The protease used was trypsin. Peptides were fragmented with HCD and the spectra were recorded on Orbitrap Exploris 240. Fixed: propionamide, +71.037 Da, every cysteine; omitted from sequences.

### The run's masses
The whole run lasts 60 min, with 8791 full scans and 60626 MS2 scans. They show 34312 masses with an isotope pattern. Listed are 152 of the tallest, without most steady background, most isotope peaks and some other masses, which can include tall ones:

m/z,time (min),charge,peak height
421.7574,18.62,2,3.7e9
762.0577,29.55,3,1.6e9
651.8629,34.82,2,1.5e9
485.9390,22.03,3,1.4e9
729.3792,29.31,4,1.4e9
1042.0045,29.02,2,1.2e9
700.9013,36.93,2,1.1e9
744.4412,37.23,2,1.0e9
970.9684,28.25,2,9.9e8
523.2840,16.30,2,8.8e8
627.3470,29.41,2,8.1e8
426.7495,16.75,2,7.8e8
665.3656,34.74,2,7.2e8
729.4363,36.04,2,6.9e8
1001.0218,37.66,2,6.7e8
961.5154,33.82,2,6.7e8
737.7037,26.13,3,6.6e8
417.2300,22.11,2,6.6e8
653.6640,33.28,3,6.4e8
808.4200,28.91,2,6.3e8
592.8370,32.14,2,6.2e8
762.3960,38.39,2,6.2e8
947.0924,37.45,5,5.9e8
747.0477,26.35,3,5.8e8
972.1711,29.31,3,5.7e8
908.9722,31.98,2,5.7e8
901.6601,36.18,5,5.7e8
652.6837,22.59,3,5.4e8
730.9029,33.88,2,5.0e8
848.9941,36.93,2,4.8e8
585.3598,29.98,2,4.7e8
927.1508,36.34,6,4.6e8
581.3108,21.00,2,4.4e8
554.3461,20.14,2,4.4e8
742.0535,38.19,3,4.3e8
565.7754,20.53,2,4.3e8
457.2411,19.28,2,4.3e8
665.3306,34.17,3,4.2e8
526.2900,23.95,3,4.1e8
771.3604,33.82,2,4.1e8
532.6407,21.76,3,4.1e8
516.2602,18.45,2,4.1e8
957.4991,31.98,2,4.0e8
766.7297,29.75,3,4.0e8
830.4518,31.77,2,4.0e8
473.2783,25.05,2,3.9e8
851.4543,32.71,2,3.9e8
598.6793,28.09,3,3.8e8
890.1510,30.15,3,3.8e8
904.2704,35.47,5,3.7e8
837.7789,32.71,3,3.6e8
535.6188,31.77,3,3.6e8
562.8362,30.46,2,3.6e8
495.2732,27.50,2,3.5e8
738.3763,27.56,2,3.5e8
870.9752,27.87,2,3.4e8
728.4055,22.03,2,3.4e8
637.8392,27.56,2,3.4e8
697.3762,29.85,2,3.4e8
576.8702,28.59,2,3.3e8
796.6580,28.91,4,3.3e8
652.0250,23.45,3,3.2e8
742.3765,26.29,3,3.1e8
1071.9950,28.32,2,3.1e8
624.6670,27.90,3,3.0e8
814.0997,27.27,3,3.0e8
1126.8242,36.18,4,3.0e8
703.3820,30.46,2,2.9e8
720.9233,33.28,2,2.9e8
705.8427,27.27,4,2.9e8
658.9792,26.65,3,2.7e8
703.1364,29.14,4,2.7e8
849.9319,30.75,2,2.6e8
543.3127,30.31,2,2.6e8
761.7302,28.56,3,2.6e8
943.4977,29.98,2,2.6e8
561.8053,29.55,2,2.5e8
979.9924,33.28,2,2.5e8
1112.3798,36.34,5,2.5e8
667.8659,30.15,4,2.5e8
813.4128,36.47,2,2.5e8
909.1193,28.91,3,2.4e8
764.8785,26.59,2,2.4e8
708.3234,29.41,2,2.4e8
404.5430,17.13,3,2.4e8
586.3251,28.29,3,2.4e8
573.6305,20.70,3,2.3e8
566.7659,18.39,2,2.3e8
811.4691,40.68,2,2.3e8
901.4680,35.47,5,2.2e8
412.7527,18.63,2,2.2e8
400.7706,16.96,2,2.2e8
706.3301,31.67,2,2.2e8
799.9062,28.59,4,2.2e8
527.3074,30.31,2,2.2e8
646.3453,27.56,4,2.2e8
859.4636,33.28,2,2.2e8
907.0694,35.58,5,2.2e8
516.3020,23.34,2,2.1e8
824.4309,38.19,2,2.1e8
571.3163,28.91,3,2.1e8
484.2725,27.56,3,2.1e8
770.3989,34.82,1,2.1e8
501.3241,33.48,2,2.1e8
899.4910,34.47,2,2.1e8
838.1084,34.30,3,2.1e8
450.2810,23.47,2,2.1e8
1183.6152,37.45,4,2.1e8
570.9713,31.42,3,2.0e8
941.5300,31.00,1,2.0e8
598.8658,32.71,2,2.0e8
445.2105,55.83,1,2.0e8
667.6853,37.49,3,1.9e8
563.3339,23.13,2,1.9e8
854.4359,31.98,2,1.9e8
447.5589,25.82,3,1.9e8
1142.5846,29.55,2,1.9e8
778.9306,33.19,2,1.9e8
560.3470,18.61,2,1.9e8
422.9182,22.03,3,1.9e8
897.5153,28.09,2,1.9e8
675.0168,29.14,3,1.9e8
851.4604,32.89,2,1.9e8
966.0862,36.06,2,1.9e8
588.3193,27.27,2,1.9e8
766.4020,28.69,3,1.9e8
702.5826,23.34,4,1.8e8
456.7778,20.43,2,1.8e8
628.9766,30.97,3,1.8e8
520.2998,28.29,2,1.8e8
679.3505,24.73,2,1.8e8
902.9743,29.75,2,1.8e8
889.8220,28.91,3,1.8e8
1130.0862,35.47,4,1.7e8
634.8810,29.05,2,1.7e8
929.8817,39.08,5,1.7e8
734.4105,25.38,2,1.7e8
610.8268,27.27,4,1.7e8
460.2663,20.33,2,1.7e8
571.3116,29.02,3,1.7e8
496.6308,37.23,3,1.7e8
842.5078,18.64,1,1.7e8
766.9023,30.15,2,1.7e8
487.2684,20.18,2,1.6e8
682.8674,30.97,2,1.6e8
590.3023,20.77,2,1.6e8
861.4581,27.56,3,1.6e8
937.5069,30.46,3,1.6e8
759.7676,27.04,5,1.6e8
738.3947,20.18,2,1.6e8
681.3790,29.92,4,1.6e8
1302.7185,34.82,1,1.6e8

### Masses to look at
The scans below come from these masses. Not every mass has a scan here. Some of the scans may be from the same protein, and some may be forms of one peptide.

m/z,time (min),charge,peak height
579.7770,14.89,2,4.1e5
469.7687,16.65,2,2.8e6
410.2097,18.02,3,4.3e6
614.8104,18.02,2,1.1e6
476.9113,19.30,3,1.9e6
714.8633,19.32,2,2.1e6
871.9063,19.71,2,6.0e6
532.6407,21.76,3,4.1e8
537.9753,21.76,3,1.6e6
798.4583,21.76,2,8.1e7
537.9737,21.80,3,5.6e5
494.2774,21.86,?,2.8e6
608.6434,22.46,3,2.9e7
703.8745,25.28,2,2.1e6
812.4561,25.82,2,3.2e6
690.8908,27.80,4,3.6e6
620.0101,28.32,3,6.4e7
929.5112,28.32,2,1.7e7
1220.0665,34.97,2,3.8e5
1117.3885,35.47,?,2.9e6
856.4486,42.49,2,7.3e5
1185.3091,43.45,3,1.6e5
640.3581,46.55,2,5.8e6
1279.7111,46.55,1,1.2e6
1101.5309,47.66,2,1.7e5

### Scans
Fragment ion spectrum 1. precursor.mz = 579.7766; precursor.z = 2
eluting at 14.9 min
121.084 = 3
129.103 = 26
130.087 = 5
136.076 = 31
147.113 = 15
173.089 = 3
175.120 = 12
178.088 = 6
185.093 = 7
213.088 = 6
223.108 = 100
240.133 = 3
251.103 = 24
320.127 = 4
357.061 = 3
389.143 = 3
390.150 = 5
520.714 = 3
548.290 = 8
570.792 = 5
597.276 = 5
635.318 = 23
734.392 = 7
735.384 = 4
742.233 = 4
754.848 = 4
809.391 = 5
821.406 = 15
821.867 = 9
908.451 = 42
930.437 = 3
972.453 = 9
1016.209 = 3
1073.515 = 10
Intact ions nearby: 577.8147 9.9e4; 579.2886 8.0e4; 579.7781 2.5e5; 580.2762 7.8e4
Candidate peptides:
  SYSSVSCQVK [almost certain]
Fragment assignments: 223.108: a2 | 908.451: y8 | 136.076: Imm-Y | 129.103: y1-H2O | 251.103: b2 | 635.318: y5 | 147.113: y1 | 548.290: y4 | 734.392: y6 | 130.087: y1-NH3 | 320.127: b3-H2O

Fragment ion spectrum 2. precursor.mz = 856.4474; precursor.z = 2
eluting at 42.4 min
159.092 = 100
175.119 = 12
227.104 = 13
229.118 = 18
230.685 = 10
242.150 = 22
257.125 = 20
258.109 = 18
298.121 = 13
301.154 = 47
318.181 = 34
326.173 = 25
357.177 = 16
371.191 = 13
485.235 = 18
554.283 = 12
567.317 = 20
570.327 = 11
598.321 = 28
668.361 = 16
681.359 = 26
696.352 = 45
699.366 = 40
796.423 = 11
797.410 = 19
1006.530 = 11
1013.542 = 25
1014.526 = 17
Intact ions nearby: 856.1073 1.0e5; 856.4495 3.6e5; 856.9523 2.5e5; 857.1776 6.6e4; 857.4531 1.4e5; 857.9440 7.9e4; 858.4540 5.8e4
Candidate peptides:
  VEQQLTPEVLQEWL [almost certain]
Fragment assignments: 159.092: Imm-W | 696.352: int PEVLQE | 699.366: b6 | 318.181: y2 | 598.321: b5 | 681.359: b6-H2O | 326.173: int PEV | 242.150: int QL | 567.317: int PEVLQ | 257.125: int QQ | 229.118: b2 | 258.109: int EQ | 485.235: b4 | 357.177: b3 | 371.191: int LQE | 227.104: int PE | 570.327: a5 | 796.423: b7

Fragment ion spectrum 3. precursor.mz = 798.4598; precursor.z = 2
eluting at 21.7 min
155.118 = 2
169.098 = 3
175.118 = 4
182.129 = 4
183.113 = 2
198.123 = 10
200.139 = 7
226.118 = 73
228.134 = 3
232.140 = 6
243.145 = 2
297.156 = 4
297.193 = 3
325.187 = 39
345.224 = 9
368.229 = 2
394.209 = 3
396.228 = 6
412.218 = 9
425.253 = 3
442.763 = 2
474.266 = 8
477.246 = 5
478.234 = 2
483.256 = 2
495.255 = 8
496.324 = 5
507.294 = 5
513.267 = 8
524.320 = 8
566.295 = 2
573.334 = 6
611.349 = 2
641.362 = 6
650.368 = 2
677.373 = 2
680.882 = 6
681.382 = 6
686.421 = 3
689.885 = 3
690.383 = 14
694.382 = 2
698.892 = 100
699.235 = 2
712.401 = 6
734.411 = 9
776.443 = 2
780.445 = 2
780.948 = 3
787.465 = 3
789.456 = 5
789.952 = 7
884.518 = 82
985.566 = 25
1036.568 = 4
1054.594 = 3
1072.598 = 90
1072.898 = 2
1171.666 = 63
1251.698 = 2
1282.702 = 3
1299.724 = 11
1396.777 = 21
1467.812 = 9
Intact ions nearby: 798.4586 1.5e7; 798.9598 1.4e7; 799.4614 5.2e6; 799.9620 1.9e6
Candidate peptides:
  KAPQVSTPTLVEIGR [almost certain]
Fragment assignments: 698.892: y13++ | 1072.598: y10 | 884.518: y8 | 226.118: int PQ | 1171.666: y11 | 325.187: int PQV | 985.566: y9 | 1396.777: y13 | 690.383: y13-NH3++ | 1299.724: y12 | 198.123: int PQ-CO | 1467.812: y14 | 734.411: y14++ | 345.224: y3 | 412.218: int PQVS | 513.267: int PQVST | 474.266: y4 | 524.320: b5 | 200.139: b2 | 789.952: p-NH3++ | 232.140: y2 | 712.401: b7 | 641.362: y12-H2O++ | 573.334: y5 | 507.294: b5-NH3 | 789.456: p-H2O++ | 496.324: a5 | 297.156: int APQ | 182.129: b2-H2O | 175.118: y1 | 297.193: b3 | 425.253: b4 | 689.885: y13-H2O++ | 686.421: y6 | 228.134: int QV | 1282.702: y12-NH3 | 1054.594: y10-H2O | 169.098: int AP | 787.465: y7 | 611.349: b6 | 650.368: y12++ | 442.763: y8++ | 1251.698: b12 | 694.382: b7-H2O | 183.113: b2-NH3

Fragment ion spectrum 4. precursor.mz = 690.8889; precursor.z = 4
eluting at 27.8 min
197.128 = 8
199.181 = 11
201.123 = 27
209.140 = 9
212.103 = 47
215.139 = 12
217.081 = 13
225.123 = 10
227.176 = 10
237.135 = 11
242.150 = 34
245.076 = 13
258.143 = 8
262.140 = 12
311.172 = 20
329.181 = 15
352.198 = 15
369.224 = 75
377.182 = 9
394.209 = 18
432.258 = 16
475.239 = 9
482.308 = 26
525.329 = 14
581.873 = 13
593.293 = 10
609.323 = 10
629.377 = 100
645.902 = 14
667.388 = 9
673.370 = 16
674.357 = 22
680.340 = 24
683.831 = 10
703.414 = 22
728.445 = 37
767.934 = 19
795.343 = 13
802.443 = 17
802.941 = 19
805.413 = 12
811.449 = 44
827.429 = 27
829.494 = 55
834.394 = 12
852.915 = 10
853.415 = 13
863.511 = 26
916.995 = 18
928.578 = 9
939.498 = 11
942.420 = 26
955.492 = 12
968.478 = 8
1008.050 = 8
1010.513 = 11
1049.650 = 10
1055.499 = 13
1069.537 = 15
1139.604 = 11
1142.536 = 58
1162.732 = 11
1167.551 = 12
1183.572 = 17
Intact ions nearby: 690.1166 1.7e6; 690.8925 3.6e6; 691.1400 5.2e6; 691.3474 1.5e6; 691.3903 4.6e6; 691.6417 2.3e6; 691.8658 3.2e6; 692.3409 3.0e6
Candidate peptides:
  KVEVRPQVLIQDESPNVTVFIPPR [almost certain]
Fragment assignments: 629.377: y5 | 369.224: y3 | 829.494: y7 | 212.103: int PN | 811.449: b14++ | 728.445: y6 | 242.150: int IQ | 201.123: int VT | 482.308: y4 | 703.414: b12++ | 311.172: int PNV | 802.941: b14-NH3++ | 767.934: b13++ | 916.995: b16++ | 802.443: b14-H2O++ | 352.198: y3-NH3 | 525.329: b9++ | 645.902: b11++ | 581.873: b10++ | 245.076: int DE | 217.081: int ES | 1162.732: b10 | 199.181: int LI-CO | 227.176: int LI | 1049.650: b9 | 1008.050: b18-H2O++

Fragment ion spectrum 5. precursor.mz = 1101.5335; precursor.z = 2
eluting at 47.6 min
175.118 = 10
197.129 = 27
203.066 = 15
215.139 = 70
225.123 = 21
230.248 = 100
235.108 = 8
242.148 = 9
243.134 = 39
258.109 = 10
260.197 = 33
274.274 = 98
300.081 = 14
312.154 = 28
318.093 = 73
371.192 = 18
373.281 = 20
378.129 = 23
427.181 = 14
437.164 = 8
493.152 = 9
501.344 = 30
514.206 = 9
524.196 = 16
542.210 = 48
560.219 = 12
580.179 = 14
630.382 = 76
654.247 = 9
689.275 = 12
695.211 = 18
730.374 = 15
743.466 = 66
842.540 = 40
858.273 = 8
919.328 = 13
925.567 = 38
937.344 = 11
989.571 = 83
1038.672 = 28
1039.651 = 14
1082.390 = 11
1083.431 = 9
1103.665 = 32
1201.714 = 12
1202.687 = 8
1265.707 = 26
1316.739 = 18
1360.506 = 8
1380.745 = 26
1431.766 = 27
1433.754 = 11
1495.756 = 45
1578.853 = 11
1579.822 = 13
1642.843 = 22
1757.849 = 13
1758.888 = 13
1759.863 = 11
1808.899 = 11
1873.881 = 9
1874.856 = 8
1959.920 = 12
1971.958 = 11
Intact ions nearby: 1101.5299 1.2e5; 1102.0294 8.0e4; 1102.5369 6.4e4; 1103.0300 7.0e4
Candidate peptides:
  ELSDDFDDYIM(+15.99)VIEQIIK [almost certain]
Fragment assignments: 989.571: y8 | 630.382: y5 | 318.093: int SDD | 215.139: a2 | 743.466: y6 | 542.210: b5-H2O | 1495.756: y12 | 842.540: y7 | 243.134: b2 | 925.567: y8-CH4SO | 260.197: y2 | 501.344: y4 | 312.154: b3-H2O | 1431.766: y12-CH4SO | 1265.707: y10 | 1380.745: y11 | 378.129: int DDF | 1642.843: y13 | 225.123: b2-H2O | 373.281: y3 | 1316.739: y11-CH4SO | 371.192: int IEQ | 203.066: int SD | 300.081: int SDD-H2O | 427.181: b4-H2O | 919.328: b8-H2O | 1757.849: y14 | 689.275: b6-H2O | 1959.920: y16 | 1201.714: y10-CH4SO | 560.219: b5 | 1808.899: y15-CH4SO | 1082.390: b9-H2O | 937.344: b8 | 258.109: int EQ | 242.148: int QI

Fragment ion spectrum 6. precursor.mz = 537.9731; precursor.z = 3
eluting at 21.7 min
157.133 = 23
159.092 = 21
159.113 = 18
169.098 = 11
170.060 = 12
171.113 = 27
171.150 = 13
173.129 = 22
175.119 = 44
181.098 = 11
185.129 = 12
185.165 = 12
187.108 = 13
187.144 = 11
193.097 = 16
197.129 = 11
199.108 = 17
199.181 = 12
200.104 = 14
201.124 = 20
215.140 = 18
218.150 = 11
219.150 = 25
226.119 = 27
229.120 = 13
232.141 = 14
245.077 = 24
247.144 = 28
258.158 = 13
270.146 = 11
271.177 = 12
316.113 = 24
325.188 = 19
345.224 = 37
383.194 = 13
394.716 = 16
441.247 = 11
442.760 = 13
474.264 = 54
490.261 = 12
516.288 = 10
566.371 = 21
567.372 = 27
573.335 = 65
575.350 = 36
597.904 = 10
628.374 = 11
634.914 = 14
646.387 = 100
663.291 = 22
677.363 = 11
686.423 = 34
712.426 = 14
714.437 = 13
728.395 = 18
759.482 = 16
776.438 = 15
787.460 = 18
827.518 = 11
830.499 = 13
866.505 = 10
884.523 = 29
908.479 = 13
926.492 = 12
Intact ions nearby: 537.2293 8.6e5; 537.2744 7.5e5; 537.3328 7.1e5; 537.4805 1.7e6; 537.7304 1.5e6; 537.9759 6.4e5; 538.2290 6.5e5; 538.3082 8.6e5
Relative to scan 3, the neutral mass is about 15.99 Da heavier. Shared peaks include that scan's y2, y3, y4, y5, y6, y7, y8 and y8++. Shifted by that mass: that scan's b4 to 441.247, b7 to 728.395.
Candidate peptides:
  KAP(+15.99)QVSTPTLVEIGR [more likely than not]
Fragment assignments: 573.335: y5 | 474.264: y4 | 175.119: y1 | 345.224: y3 | 686.423: y6 | 884.523: y8 | 787.460: y7 | 728.395: b7 | 232.141: y2 | 908.479: b9-H2O | 229.120: y4-NH3++ | 442.760: y8++ | 926.492: b9 | 441.247: b4 | 866.505: y8-H2O

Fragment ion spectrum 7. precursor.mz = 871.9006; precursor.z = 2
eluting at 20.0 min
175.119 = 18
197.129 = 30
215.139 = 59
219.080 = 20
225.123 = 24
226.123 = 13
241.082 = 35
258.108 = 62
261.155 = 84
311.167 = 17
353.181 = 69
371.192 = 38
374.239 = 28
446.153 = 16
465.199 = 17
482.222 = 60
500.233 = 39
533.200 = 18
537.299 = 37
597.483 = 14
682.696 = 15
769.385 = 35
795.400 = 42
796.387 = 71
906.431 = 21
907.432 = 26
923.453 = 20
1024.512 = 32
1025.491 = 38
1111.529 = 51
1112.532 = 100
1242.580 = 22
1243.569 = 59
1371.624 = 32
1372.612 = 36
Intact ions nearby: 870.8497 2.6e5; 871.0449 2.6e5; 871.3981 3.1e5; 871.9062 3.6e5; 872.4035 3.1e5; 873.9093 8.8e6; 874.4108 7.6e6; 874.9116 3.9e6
Candidate peptides:
  ELQEMSTQGSNYINK picked at isotope +1 [about even]
  ELQEMSTQGSN(+0.98)YINK [less likely]
  ELQEMSTQ(+0.98)GSNYINK [less likely]
Fragment assignments (first sequence): 1112.532: y10 isotope | 261.155: y2 | 353.181: b3-H2O | 258.108: int QE | 482.222: b4-H2O | 215.139: a2 | 1111.529: y10 | 795.400: y7 | 500.233: b4 | 371.192: b3 | 537.299: y4 | 1024.512: y9 | 1371.624: y12 | 374.239: y3 | 907.432: y8-NH3 isotope | 225.123: b2-H2O | 1242.580: y11 | 906.431: y8-NH3 | 219.080: int MS | 923.453: y8

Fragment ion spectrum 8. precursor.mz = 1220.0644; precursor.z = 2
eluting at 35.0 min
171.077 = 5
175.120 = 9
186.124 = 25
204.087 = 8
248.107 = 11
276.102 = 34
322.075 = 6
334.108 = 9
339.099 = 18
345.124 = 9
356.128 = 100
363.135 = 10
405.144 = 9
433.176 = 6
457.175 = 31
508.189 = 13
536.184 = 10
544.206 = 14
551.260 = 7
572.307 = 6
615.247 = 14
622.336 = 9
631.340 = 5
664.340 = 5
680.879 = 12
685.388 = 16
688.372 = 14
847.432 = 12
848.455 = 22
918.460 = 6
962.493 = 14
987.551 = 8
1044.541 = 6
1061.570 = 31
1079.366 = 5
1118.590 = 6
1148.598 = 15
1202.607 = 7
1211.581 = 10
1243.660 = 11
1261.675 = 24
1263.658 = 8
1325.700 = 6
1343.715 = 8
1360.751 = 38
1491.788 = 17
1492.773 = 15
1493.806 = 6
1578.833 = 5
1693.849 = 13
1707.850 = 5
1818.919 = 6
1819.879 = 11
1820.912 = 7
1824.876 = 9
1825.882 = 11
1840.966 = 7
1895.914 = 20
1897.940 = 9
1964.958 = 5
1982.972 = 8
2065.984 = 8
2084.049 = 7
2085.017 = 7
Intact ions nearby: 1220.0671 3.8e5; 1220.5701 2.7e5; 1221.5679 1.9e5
Candidate peptides:
  STGKPTLYNVSLVMSDMASTCY [almost certain]
Fragment assignments: 356.128: y2 | 1360.751: b13 | 276.102: int TC | 457.175: y3 | 1061.570: b10 | 186.124: int GK | 1261.675: b12 | 848.455: b8 | 1895.914: b18 | 1491.788: b14 | 685.388: b7 | 1148.598: b11 | 544.206: y4 | 962.493: b9 | 615.247: y5 | 1693.849: b16 | 847.432: b16++ | 680.879: b13++ | 248.107: int TC-CO | 1825.882: b17 isotope | 1243.660: b12-H2O | 363.135: int STC | 334.108: int MSD | 405.144: int SDMA | 345.124: int STC-H2O | 622.336: b12-H2O++ | 1824.876: b17 | 2065.984: b20-H2O | 1343.715: b13-NH3 | 1982.972: b19 | 1044.541: b10-NH3 | 433.176: int VMSD | 572.307: b6 | 171.077: b2-H2O | 1964.958: b19-H2O | 1578.833: b15 | 631.340: b12++ | 1079.366: y9

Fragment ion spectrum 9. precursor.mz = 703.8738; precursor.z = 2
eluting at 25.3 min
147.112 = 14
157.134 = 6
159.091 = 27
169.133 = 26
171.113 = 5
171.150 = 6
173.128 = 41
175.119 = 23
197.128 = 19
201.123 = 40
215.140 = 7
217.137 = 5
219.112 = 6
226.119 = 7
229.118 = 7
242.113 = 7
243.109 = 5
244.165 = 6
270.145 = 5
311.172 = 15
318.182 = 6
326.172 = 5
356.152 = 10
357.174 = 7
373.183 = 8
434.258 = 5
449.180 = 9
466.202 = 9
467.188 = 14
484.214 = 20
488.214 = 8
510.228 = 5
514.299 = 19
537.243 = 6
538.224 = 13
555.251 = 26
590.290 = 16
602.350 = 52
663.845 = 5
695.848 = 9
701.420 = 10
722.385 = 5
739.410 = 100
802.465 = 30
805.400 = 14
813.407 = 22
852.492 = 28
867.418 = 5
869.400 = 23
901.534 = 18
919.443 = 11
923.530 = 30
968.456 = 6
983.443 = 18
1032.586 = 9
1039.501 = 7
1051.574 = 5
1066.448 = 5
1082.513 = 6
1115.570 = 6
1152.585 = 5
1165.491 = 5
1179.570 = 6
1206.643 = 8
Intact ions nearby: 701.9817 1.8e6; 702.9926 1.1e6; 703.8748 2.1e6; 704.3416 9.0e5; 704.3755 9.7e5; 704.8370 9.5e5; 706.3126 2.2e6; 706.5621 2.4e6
Candidate peptides:
  (+27.99)-VNNQALPQPIER [more likely than not]
Fragment assignments: 739.410: y6 | 923.530: y8 | 852.492: y7 | 555.251: b5 | 175.119: y1 | 484.214: b4 | 514.299: y4 | 467.188: b4-NH3 | 538.224: b5-NH3 | 356.152: b3 | 466.202: b4-H2O | 242.113: b2 | 537.243: b5-H2O | 722.385: y6-NH3

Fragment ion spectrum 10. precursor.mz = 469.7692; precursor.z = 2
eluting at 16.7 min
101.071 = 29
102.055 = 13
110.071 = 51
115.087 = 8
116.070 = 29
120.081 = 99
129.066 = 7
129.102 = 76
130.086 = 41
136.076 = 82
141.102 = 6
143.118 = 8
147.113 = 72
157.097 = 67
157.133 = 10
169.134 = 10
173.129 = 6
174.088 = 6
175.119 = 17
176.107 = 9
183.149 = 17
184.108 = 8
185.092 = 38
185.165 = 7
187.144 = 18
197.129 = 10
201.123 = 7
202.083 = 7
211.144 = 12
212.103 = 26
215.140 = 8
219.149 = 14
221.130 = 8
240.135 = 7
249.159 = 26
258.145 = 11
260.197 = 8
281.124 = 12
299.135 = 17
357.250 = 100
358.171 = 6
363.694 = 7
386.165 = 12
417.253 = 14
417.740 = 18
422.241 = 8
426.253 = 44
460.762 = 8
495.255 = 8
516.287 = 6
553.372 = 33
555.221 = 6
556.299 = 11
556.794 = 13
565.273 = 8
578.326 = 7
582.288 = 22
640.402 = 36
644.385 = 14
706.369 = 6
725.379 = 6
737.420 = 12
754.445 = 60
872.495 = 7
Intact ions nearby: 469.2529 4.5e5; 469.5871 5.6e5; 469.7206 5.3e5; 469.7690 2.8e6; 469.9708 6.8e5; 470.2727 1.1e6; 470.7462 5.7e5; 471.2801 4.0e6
Candidate peptides:
  SPNSPVPIK [almost certain]
Fragment assignments: 357.250: y3 | 129.102: y1-H2O | 147.113: y1 | 157.097: a2 | 754.445: y7 | 426.253: y8++ | 130.086: y1-NH3 | 185.092: b2 | 640.402: y6 | 553.372: y5 | 212.103: int PN | 582.288: b6 | 417.740: y8-NH3++ | 299.135: b3 | 183.149: int PI-CO | 737.420: y7-NH3 | 211.144: int PI | 281.124: b3-H2O | 386.165: b4 | 197.129: int PV | 169.134: int PV-CO | 260.197: y2 | 184.108: int PN-CO | 460.762: p-H2O++ | 495.255: int PNSPV | 202.083: int NS | 358.171: a4 | 174.088: int NS-CO

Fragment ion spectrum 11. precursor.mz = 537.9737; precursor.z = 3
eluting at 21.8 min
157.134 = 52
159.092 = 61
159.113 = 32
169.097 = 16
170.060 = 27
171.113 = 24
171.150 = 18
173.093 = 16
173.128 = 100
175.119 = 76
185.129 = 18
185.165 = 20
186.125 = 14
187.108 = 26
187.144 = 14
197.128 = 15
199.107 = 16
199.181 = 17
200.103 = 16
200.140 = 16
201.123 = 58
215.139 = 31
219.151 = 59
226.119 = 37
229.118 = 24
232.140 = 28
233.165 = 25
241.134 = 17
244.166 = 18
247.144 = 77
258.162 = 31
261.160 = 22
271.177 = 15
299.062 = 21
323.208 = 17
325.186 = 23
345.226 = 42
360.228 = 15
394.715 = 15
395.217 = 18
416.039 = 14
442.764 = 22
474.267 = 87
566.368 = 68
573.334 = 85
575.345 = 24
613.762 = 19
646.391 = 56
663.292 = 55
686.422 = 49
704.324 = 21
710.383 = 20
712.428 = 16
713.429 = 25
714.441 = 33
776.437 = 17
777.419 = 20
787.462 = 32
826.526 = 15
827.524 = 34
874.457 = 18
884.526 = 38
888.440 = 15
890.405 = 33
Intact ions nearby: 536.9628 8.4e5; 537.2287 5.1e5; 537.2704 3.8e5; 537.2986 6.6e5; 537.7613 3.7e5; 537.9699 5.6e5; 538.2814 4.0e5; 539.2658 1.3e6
Against scan 3, the neutral mass is about 15.99 Da heavier. Recurring here: scan 3's y2, y3, y4, y5, y6, y7, y8 and y8++.
Candidate peptides:
  KAP(+15.99)QVSTPTLVEIGR [more likely than not]
Fragment assignments: 474.267: y4 | 573.334: y5 | 175.119: y1 | 686.422: y6 | 345.226: y3 | 884.526: y8 | 787.462: y7 | 232.140: y2 | 442.764: y8++ | 710.383: b7-H2O | 200.140: b2

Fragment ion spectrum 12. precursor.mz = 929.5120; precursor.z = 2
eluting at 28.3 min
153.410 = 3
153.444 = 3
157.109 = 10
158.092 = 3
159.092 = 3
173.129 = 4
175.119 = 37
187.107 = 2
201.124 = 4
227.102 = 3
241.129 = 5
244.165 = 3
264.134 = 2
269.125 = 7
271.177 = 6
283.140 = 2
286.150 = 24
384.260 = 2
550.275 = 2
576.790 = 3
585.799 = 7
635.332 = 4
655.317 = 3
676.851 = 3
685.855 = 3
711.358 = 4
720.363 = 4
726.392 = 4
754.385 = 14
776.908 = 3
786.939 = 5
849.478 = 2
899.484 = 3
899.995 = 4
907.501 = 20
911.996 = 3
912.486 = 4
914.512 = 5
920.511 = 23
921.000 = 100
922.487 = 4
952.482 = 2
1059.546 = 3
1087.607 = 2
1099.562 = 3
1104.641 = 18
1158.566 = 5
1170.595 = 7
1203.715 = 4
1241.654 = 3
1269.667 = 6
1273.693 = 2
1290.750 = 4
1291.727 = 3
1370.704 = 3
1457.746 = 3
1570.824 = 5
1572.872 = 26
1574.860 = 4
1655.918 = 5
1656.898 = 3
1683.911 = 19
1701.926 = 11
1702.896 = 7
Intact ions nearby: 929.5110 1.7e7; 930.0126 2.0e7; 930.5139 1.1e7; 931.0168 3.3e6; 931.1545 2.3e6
Candidate peptides:
  REPGQSVPTFAVTSLLR [almost certain]
Fragment assignments: 921.000: p-NH3++ | 175.119: y1 | 1572.872: y15 | 286.150: b2 | 920.511: p-H2O++ | 1683.911: b16 | 1104.641: y10 | 754.385: b7 | 1701.926: y16 | 157.109: y1-H2O | 269.125: b2-NH3 | 585.799: b11++ | 1170.595: b11 | 1269.667: b12 | 271.177: y2-NH3 | 1655.918: a16 | 786.939: y15++ | 1570.824: b15 | 1203.715: y11 | 1290.750: y12 | 635.332: b12++ | 726.392: a7 | 720.363: b14-H2O++ | 201.124: int VT | 173.129: int VT-CO | 1370.704: b13 | 1099.562: b10 | 1457.746: b14 | 676.851: b13-H2O++ | 685.855: b13++ | 158.092: y1-NH3 | 776.908: b15-H2O++ | 227.102: int EP | 576.790: b11-H2O++ | 655.317: b6 | 550.275: b10++ | 384.260: y3-NH3 | 1087.607: y10-NH3 | 283.140: int PGQ | 187.107: int SV | 1273.693: y12-NH3 | 952.482: b9

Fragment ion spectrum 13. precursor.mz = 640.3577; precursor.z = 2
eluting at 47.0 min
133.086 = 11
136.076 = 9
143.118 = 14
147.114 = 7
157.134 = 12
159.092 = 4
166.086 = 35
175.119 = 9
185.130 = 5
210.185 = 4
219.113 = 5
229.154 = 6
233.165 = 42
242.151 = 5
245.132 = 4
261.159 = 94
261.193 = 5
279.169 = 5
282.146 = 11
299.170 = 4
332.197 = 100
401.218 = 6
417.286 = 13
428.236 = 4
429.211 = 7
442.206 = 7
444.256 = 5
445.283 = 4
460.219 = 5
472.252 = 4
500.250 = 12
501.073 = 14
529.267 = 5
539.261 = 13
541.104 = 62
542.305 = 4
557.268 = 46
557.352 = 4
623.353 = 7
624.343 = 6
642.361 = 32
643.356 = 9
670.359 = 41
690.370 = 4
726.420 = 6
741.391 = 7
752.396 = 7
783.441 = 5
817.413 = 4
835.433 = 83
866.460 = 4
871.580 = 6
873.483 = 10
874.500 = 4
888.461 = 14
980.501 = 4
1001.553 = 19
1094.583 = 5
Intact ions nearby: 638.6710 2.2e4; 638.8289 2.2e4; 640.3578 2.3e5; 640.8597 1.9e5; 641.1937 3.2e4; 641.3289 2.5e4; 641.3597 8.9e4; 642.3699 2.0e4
Candidate peptides:
  IFAIPPSFAGIF [almost certain]
Fragment assignments: 332.197: b3 | 261.159: b2 | 835.433: y8 | 557.268: int PPSFAG | 233.165: a2 | 166.086: y1 | 1001.553: b10 | 417.286: a4 | 500.250: int PPSFA | 157.134: int AI-CO | 282.146: int PPS | 873.483: b8 | 429.211: int PPSF | 726.420: b7 | 185.130: int AI | 279.169: y2 | 219.113: int FA | 460.219: int PSFAG | 242.151: int AGI | 445.283: b4 | 817.413: y8-H2O

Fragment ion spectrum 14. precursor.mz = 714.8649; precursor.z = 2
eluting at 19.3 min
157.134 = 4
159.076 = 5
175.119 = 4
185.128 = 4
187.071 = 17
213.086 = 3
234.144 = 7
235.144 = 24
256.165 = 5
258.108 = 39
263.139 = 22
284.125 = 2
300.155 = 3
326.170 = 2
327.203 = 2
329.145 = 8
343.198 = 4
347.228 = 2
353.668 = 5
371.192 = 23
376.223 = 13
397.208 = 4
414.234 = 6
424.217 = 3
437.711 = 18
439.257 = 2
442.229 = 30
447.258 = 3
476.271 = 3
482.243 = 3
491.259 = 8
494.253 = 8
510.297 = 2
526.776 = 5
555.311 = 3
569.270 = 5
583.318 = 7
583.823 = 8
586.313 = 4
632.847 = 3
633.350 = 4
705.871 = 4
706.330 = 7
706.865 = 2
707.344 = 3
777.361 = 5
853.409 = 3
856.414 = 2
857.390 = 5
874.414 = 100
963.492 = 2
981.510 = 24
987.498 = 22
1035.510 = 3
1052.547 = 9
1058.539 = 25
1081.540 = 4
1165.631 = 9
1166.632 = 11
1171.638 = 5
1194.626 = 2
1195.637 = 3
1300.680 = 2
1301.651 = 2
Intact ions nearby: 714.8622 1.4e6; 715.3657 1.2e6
Candidate peptides:
  DAALALPAHSYSGR [almost certain]
Fragment assignments: 874.414: y8 | 258.108: b3 | 442.229: b5 | 1058.539: y10 | 371.192: b4 | 987.498: y9 | 437.711: y8++ | 187.071: b2 | 494.253: y9++ | 706.330: y6 | 414.234: a5 | 569.270: y5 | 159.076: a2 | 777.361: y7 | 256.165: int AAL | 857.390: y8-NH3 | 185.128: int AL | 586.313: y11++ | 175.119: y1 | 157.134: int AL-CO | 343.198: a4 | 555.311: b6 | 424.217: b5-H2O | 327.203: int AALA | 856.414: y8-H2O

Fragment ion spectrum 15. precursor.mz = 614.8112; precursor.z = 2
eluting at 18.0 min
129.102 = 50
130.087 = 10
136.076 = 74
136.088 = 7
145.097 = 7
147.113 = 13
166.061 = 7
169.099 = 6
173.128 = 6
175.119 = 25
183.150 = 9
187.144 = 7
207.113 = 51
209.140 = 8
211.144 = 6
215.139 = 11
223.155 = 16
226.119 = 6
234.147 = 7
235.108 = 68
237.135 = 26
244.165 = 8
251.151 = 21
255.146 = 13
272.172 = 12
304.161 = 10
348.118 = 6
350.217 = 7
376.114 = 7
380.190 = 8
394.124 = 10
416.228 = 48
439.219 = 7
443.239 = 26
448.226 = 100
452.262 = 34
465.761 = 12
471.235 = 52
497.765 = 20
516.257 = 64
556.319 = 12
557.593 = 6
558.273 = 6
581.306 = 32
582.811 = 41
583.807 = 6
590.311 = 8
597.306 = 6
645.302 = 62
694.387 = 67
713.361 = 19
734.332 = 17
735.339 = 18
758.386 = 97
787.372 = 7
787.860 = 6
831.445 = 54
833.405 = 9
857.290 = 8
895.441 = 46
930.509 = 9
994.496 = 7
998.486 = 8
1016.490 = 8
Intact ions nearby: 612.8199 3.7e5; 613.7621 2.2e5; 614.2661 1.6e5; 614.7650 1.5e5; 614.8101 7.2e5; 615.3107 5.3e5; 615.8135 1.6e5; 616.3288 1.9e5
Candidate peptides:
  SFVHLEPM(+15.99)PR [almost certain]
Fragment assignments: 448.226: y7++ | 758.386: y6 | 235.108: b2 | 694.387: y6-CH4SO | 516.257: y4 | 645.302: y5 | 831.445: y7-CH4SO | 471.235: b4 | 207.113: a2 | 416.228: y7-CH4SO++ | 895.441: y7 | 582.811: p-CH4SO++ | 452.262: y4-CH4SO | 581.306: y5-CH4SO | 237.135: int VH | 443.239: a4 | 175.119: y1 | 251.151: int HL | 497.765: y8++ | 713.361: b6 | 223.155: int HL-CO | 255.146: y2-NH3 | 272.172: y2 | 465.761: y8-CH4SO++ | 930.509: y8-CH4SO | 380.190: int HLE | 209.140: int VH-CO | 350.217: int VHL | 439.219: y7-H2O++

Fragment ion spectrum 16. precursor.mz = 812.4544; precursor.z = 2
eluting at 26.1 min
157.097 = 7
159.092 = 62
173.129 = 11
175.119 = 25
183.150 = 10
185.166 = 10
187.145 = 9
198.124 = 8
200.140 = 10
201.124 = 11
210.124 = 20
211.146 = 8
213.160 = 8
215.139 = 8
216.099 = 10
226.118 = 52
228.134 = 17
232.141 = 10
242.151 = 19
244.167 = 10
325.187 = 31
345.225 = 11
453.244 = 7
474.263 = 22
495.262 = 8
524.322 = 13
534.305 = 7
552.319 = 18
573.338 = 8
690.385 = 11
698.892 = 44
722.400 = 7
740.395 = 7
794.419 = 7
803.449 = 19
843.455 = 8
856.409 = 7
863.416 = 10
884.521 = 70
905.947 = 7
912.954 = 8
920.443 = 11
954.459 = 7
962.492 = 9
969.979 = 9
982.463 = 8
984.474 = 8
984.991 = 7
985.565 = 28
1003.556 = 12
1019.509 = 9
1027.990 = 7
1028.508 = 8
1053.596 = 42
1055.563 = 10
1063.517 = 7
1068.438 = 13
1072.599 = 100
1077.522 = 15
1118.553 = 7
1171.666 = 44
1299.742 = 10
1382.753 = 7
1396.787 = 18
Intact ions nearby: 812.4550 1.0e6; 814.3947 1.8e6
Against scan 3, this peptide measures about 27.99 Da heavier. Shared peaks include scan 3's y5, y8, y9, y10, y11, y12, y13 and y13++. Moved by the same mass: scan 3's b2 to 228.134, b3 to 325.187, b4 to 453.244, b5 to 552.319, b7 to 740.395.
Candidate peptides:
  (+27.99)-KAPQVSTPTLVEIGR [highly likely]
Fragment assignments: 1072.599: y10 | 884.521: y8 | 226.118: int PQ | 698.892: y13++ | 1171.666: y11 | 325.187: b3 | 985.565: y9 | 175.119: y1 | 474.263: y4 | 210.124: b2-H2O | 803.449: p-H2O++ | 552.319: b5 | 1396.787: y13 | 228.134: b2 | 524.322: a5 | 345.225: y3 | 690.385: y13-NH3++ | 1055.563: y10-NH3 | 1299.742: y12 | 185.166: int LV-CO | 200.140: a2 | 232.141: y2 | 187.145: int TL-CO | 215.139: int TL | 198.124: int PQ-CO | 213.160: int LV | 573.338: y5 | 740.395: b7 | 534.305: b5-H2O | 157.097: b1 | 453.244: b4

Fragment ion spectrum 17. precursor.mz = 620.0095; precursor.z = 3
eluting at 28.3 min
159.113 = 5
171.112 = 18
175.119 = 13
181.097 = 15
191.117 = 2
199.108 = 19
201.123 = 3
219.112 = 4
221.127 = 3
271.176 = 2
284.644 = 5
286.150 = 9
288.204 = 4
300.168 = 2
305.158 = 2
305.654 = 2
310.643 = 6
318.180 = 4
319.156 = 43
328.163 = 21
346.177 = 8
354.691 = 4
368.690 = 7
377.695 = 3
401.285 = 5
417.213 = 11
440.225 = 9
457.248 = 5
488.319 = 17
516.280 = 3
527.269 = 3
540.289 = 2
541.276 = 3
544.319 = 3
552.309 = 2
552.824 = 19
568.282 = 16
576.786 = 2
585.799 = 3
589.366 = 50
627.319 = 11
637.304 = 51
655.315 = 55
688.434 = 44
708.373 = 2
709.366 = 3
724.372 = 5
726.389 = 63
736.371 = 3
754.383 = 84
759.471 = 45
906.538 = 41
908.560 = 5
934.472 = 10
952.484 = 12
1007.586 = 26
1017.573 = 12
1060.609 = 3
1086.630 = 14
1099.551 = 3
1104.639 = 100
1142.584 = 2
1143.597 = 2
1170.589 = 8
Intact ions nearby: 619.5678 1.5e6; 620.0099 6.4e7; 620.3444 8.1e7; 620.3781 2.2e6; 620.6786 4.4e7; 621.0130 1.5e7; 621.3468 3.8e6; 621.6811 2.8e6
Same neutral mass as scan 12, in a different charge state and at about the same time. The peaks in common include that scan's b6, b7, b9, b10, b11, b11++, y1 and y10.
Candidate peptides:
  REPGQSVPTFAVTSLLR [almost certain]
Fragment assignments: 1104.639: y10 | 754.383: b7 | 726.389: a7 | 655.315: b6 | 637.304: b6-H2O | 589.366: y5 | 759.471: y7 | 688.434: y6 | 319.156: b6-H2O++ | 906.538: y8 | 1007.586: y9 | 328.163: b6++ | 199.108: int PT | 552.824: y10++ | 171.112: int AV | 488.319: y4 | 568.282: b5 | 181.097: int PT-H2O | 1086.630: y10-H2O | 175.119: y1 | 952.484: b9 | 417.213: b8-H2O++ | 627.319: a6 | 934.472: b9-H2O | 286.150: b2 | 440.225: b4 | 1170.589: b11 | 346.177: int PTF | 368.690: b7-H2O++ | 284.644: b5++ | 401.285: y3 | 288.204: y2 | 219.112: int FA | 318.180: int FAV | 201.123: int VT | 516.280: int PTFAV | 736.371: b7-H2O | 377.695: b7++ | 541.276: b10-H2O++ | 585.799: b11++ | 1099.551: b10 | 191.117: int FA-CO | 271.176: y2-NH3 | 540.289: a5

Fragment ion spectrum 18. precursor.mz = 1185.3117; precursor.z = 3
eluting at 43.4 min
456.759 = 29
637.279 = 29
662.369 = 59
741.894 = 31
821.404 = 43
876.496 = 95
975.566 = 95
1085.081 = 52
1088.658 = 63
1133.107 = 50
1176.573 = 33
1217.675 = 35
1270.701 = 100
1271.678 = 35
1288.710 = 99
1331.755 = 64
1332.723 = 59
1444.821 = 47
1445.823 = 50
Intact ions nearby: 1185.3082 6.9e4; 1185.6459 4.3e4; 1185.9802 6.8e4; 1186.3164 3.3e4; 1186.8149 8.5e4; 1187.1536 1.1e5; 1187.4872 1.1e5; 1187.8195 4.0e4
Candidate peptides:
  EPLFQPQVHVLPPPSEELALNELVTLTCLVR picked at isotope +1 [highly likely]
Fragment assignments: 1270.701: b11-H2O | 1288.710: b11 | 975.566: y8 | 876.496: y7 | 1331.755: y11 | 1088.658: y9 | 662.369: y5 | 1445.823: y12 isotope | 1133.107: y20++ | 1444.821: y12 | 1271.678: b11-NH3 | 1217.675: y10 | 637.279: int PPPSEE

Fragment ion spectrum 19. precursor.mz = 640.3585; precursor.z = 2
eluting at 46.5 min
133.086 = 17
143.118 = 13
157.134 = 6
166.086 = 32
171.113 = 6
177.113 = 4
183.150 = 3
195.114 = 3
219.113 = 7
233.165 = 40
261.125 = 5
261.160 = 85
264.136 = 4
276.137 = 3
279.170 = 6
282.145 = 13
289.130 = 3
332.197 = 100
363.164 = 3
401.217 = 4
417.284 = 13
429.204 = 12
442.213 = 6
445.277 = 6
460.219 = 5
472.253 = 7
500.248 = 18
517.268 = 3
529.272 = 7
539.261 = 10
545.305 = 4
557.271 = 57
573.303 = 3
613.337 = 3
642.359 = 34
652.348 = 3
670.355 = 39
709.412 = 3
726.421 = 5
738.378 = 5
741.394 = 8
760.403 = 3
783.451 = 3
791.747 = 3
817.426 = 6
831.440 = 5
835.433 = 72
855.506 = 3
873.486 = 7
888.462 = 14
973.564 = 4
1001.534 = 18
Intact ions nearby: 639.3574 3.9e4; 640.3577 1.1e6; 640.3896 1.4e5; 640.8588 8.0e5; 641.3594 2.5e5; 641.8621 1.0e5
Same precursor as scan 13 and at about the same time. Shared peaks include scan 13's b2, b3, b4, b7, b8, y1, y2 and y8.
Candidate peptides:
  IFAIPPSFAGIF [almost certain]
Fragment assignments: 332.197: b3 | 261.160: b2 | 835.433: y8 | 557.271: int PPSFAG | 233.165: a2 | 166.086: y1 | 500.248: int PPSFA | 282.145: int PPS | 143.118: int GI-CO | 417.284: a4 | 873.486: b8 | 219.113: int FA | 445.277: b4 | 171.113: int GI | 817.426: y8-H2O | 279.170: y2 | 726.421: b7 | 460.219: int PSFAG | 738.378: y7 | 264.136: int PPS-H2O | 363.164: int SFAG | 573.303: int PSFAGI | 195.114: int PP

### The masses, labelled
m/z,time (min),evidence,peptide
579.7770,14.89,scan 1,SYSSVSCQVK
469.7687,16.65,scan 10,SPNSPVPIK
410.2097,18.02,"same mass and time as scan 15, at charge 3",SFVHLEPM(+15.99)PR
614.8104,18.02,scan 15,SFVHLEPM(+15.99)PR
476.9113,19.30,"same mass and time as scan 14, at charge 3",DAALALPAHSYSGR
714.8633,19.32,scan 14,DAALALPAHSYSGR
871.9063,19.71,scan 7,ELQEMSTQGSNYINK picked at isotope +1 (uncertain)
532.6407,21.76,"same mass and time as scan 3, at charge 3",KAPQVSTPTLVEIGR
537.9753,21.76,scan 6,KAP(+15.99)QVSTPTLVEIGR (uncertain)
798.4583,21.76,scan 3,KAPQVSTPTLVEIGR
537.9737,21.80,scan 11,KAP(+15.99)QVSTPTLVEIGR (uncertain)
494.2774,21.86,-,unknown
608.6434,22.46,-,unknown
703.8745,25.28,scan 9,(+27.99)-VNNQALPQPIER (uncertain)
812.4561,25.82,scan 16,(+27.99)-KAPQVSTPTLVEIGR
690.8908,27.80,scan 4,KVEVRPQVLIQDESPNVTVFIPPR
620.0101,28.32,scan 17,REPGQSVPTFAVTSLLR
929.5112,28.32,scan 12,REPGQSVPTFAVTSLLR
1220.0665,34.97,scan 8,STGKPTLYNVSLVMSDMASTCY
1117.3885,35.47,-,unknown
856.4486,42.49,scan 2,VEQQLTPEVLQEWL
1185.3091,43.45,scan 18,EPLFQPQVHVLPPPSEELALNELVTLTCLVR picked at isotope +1
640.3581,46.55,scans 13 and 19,IFAIPPSFAGIF
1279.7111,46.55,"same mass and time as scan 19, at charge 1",IFAIPPSFAGIF
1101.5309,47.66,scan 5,ELSDDFDDYIM(+15.99)VIEQIIK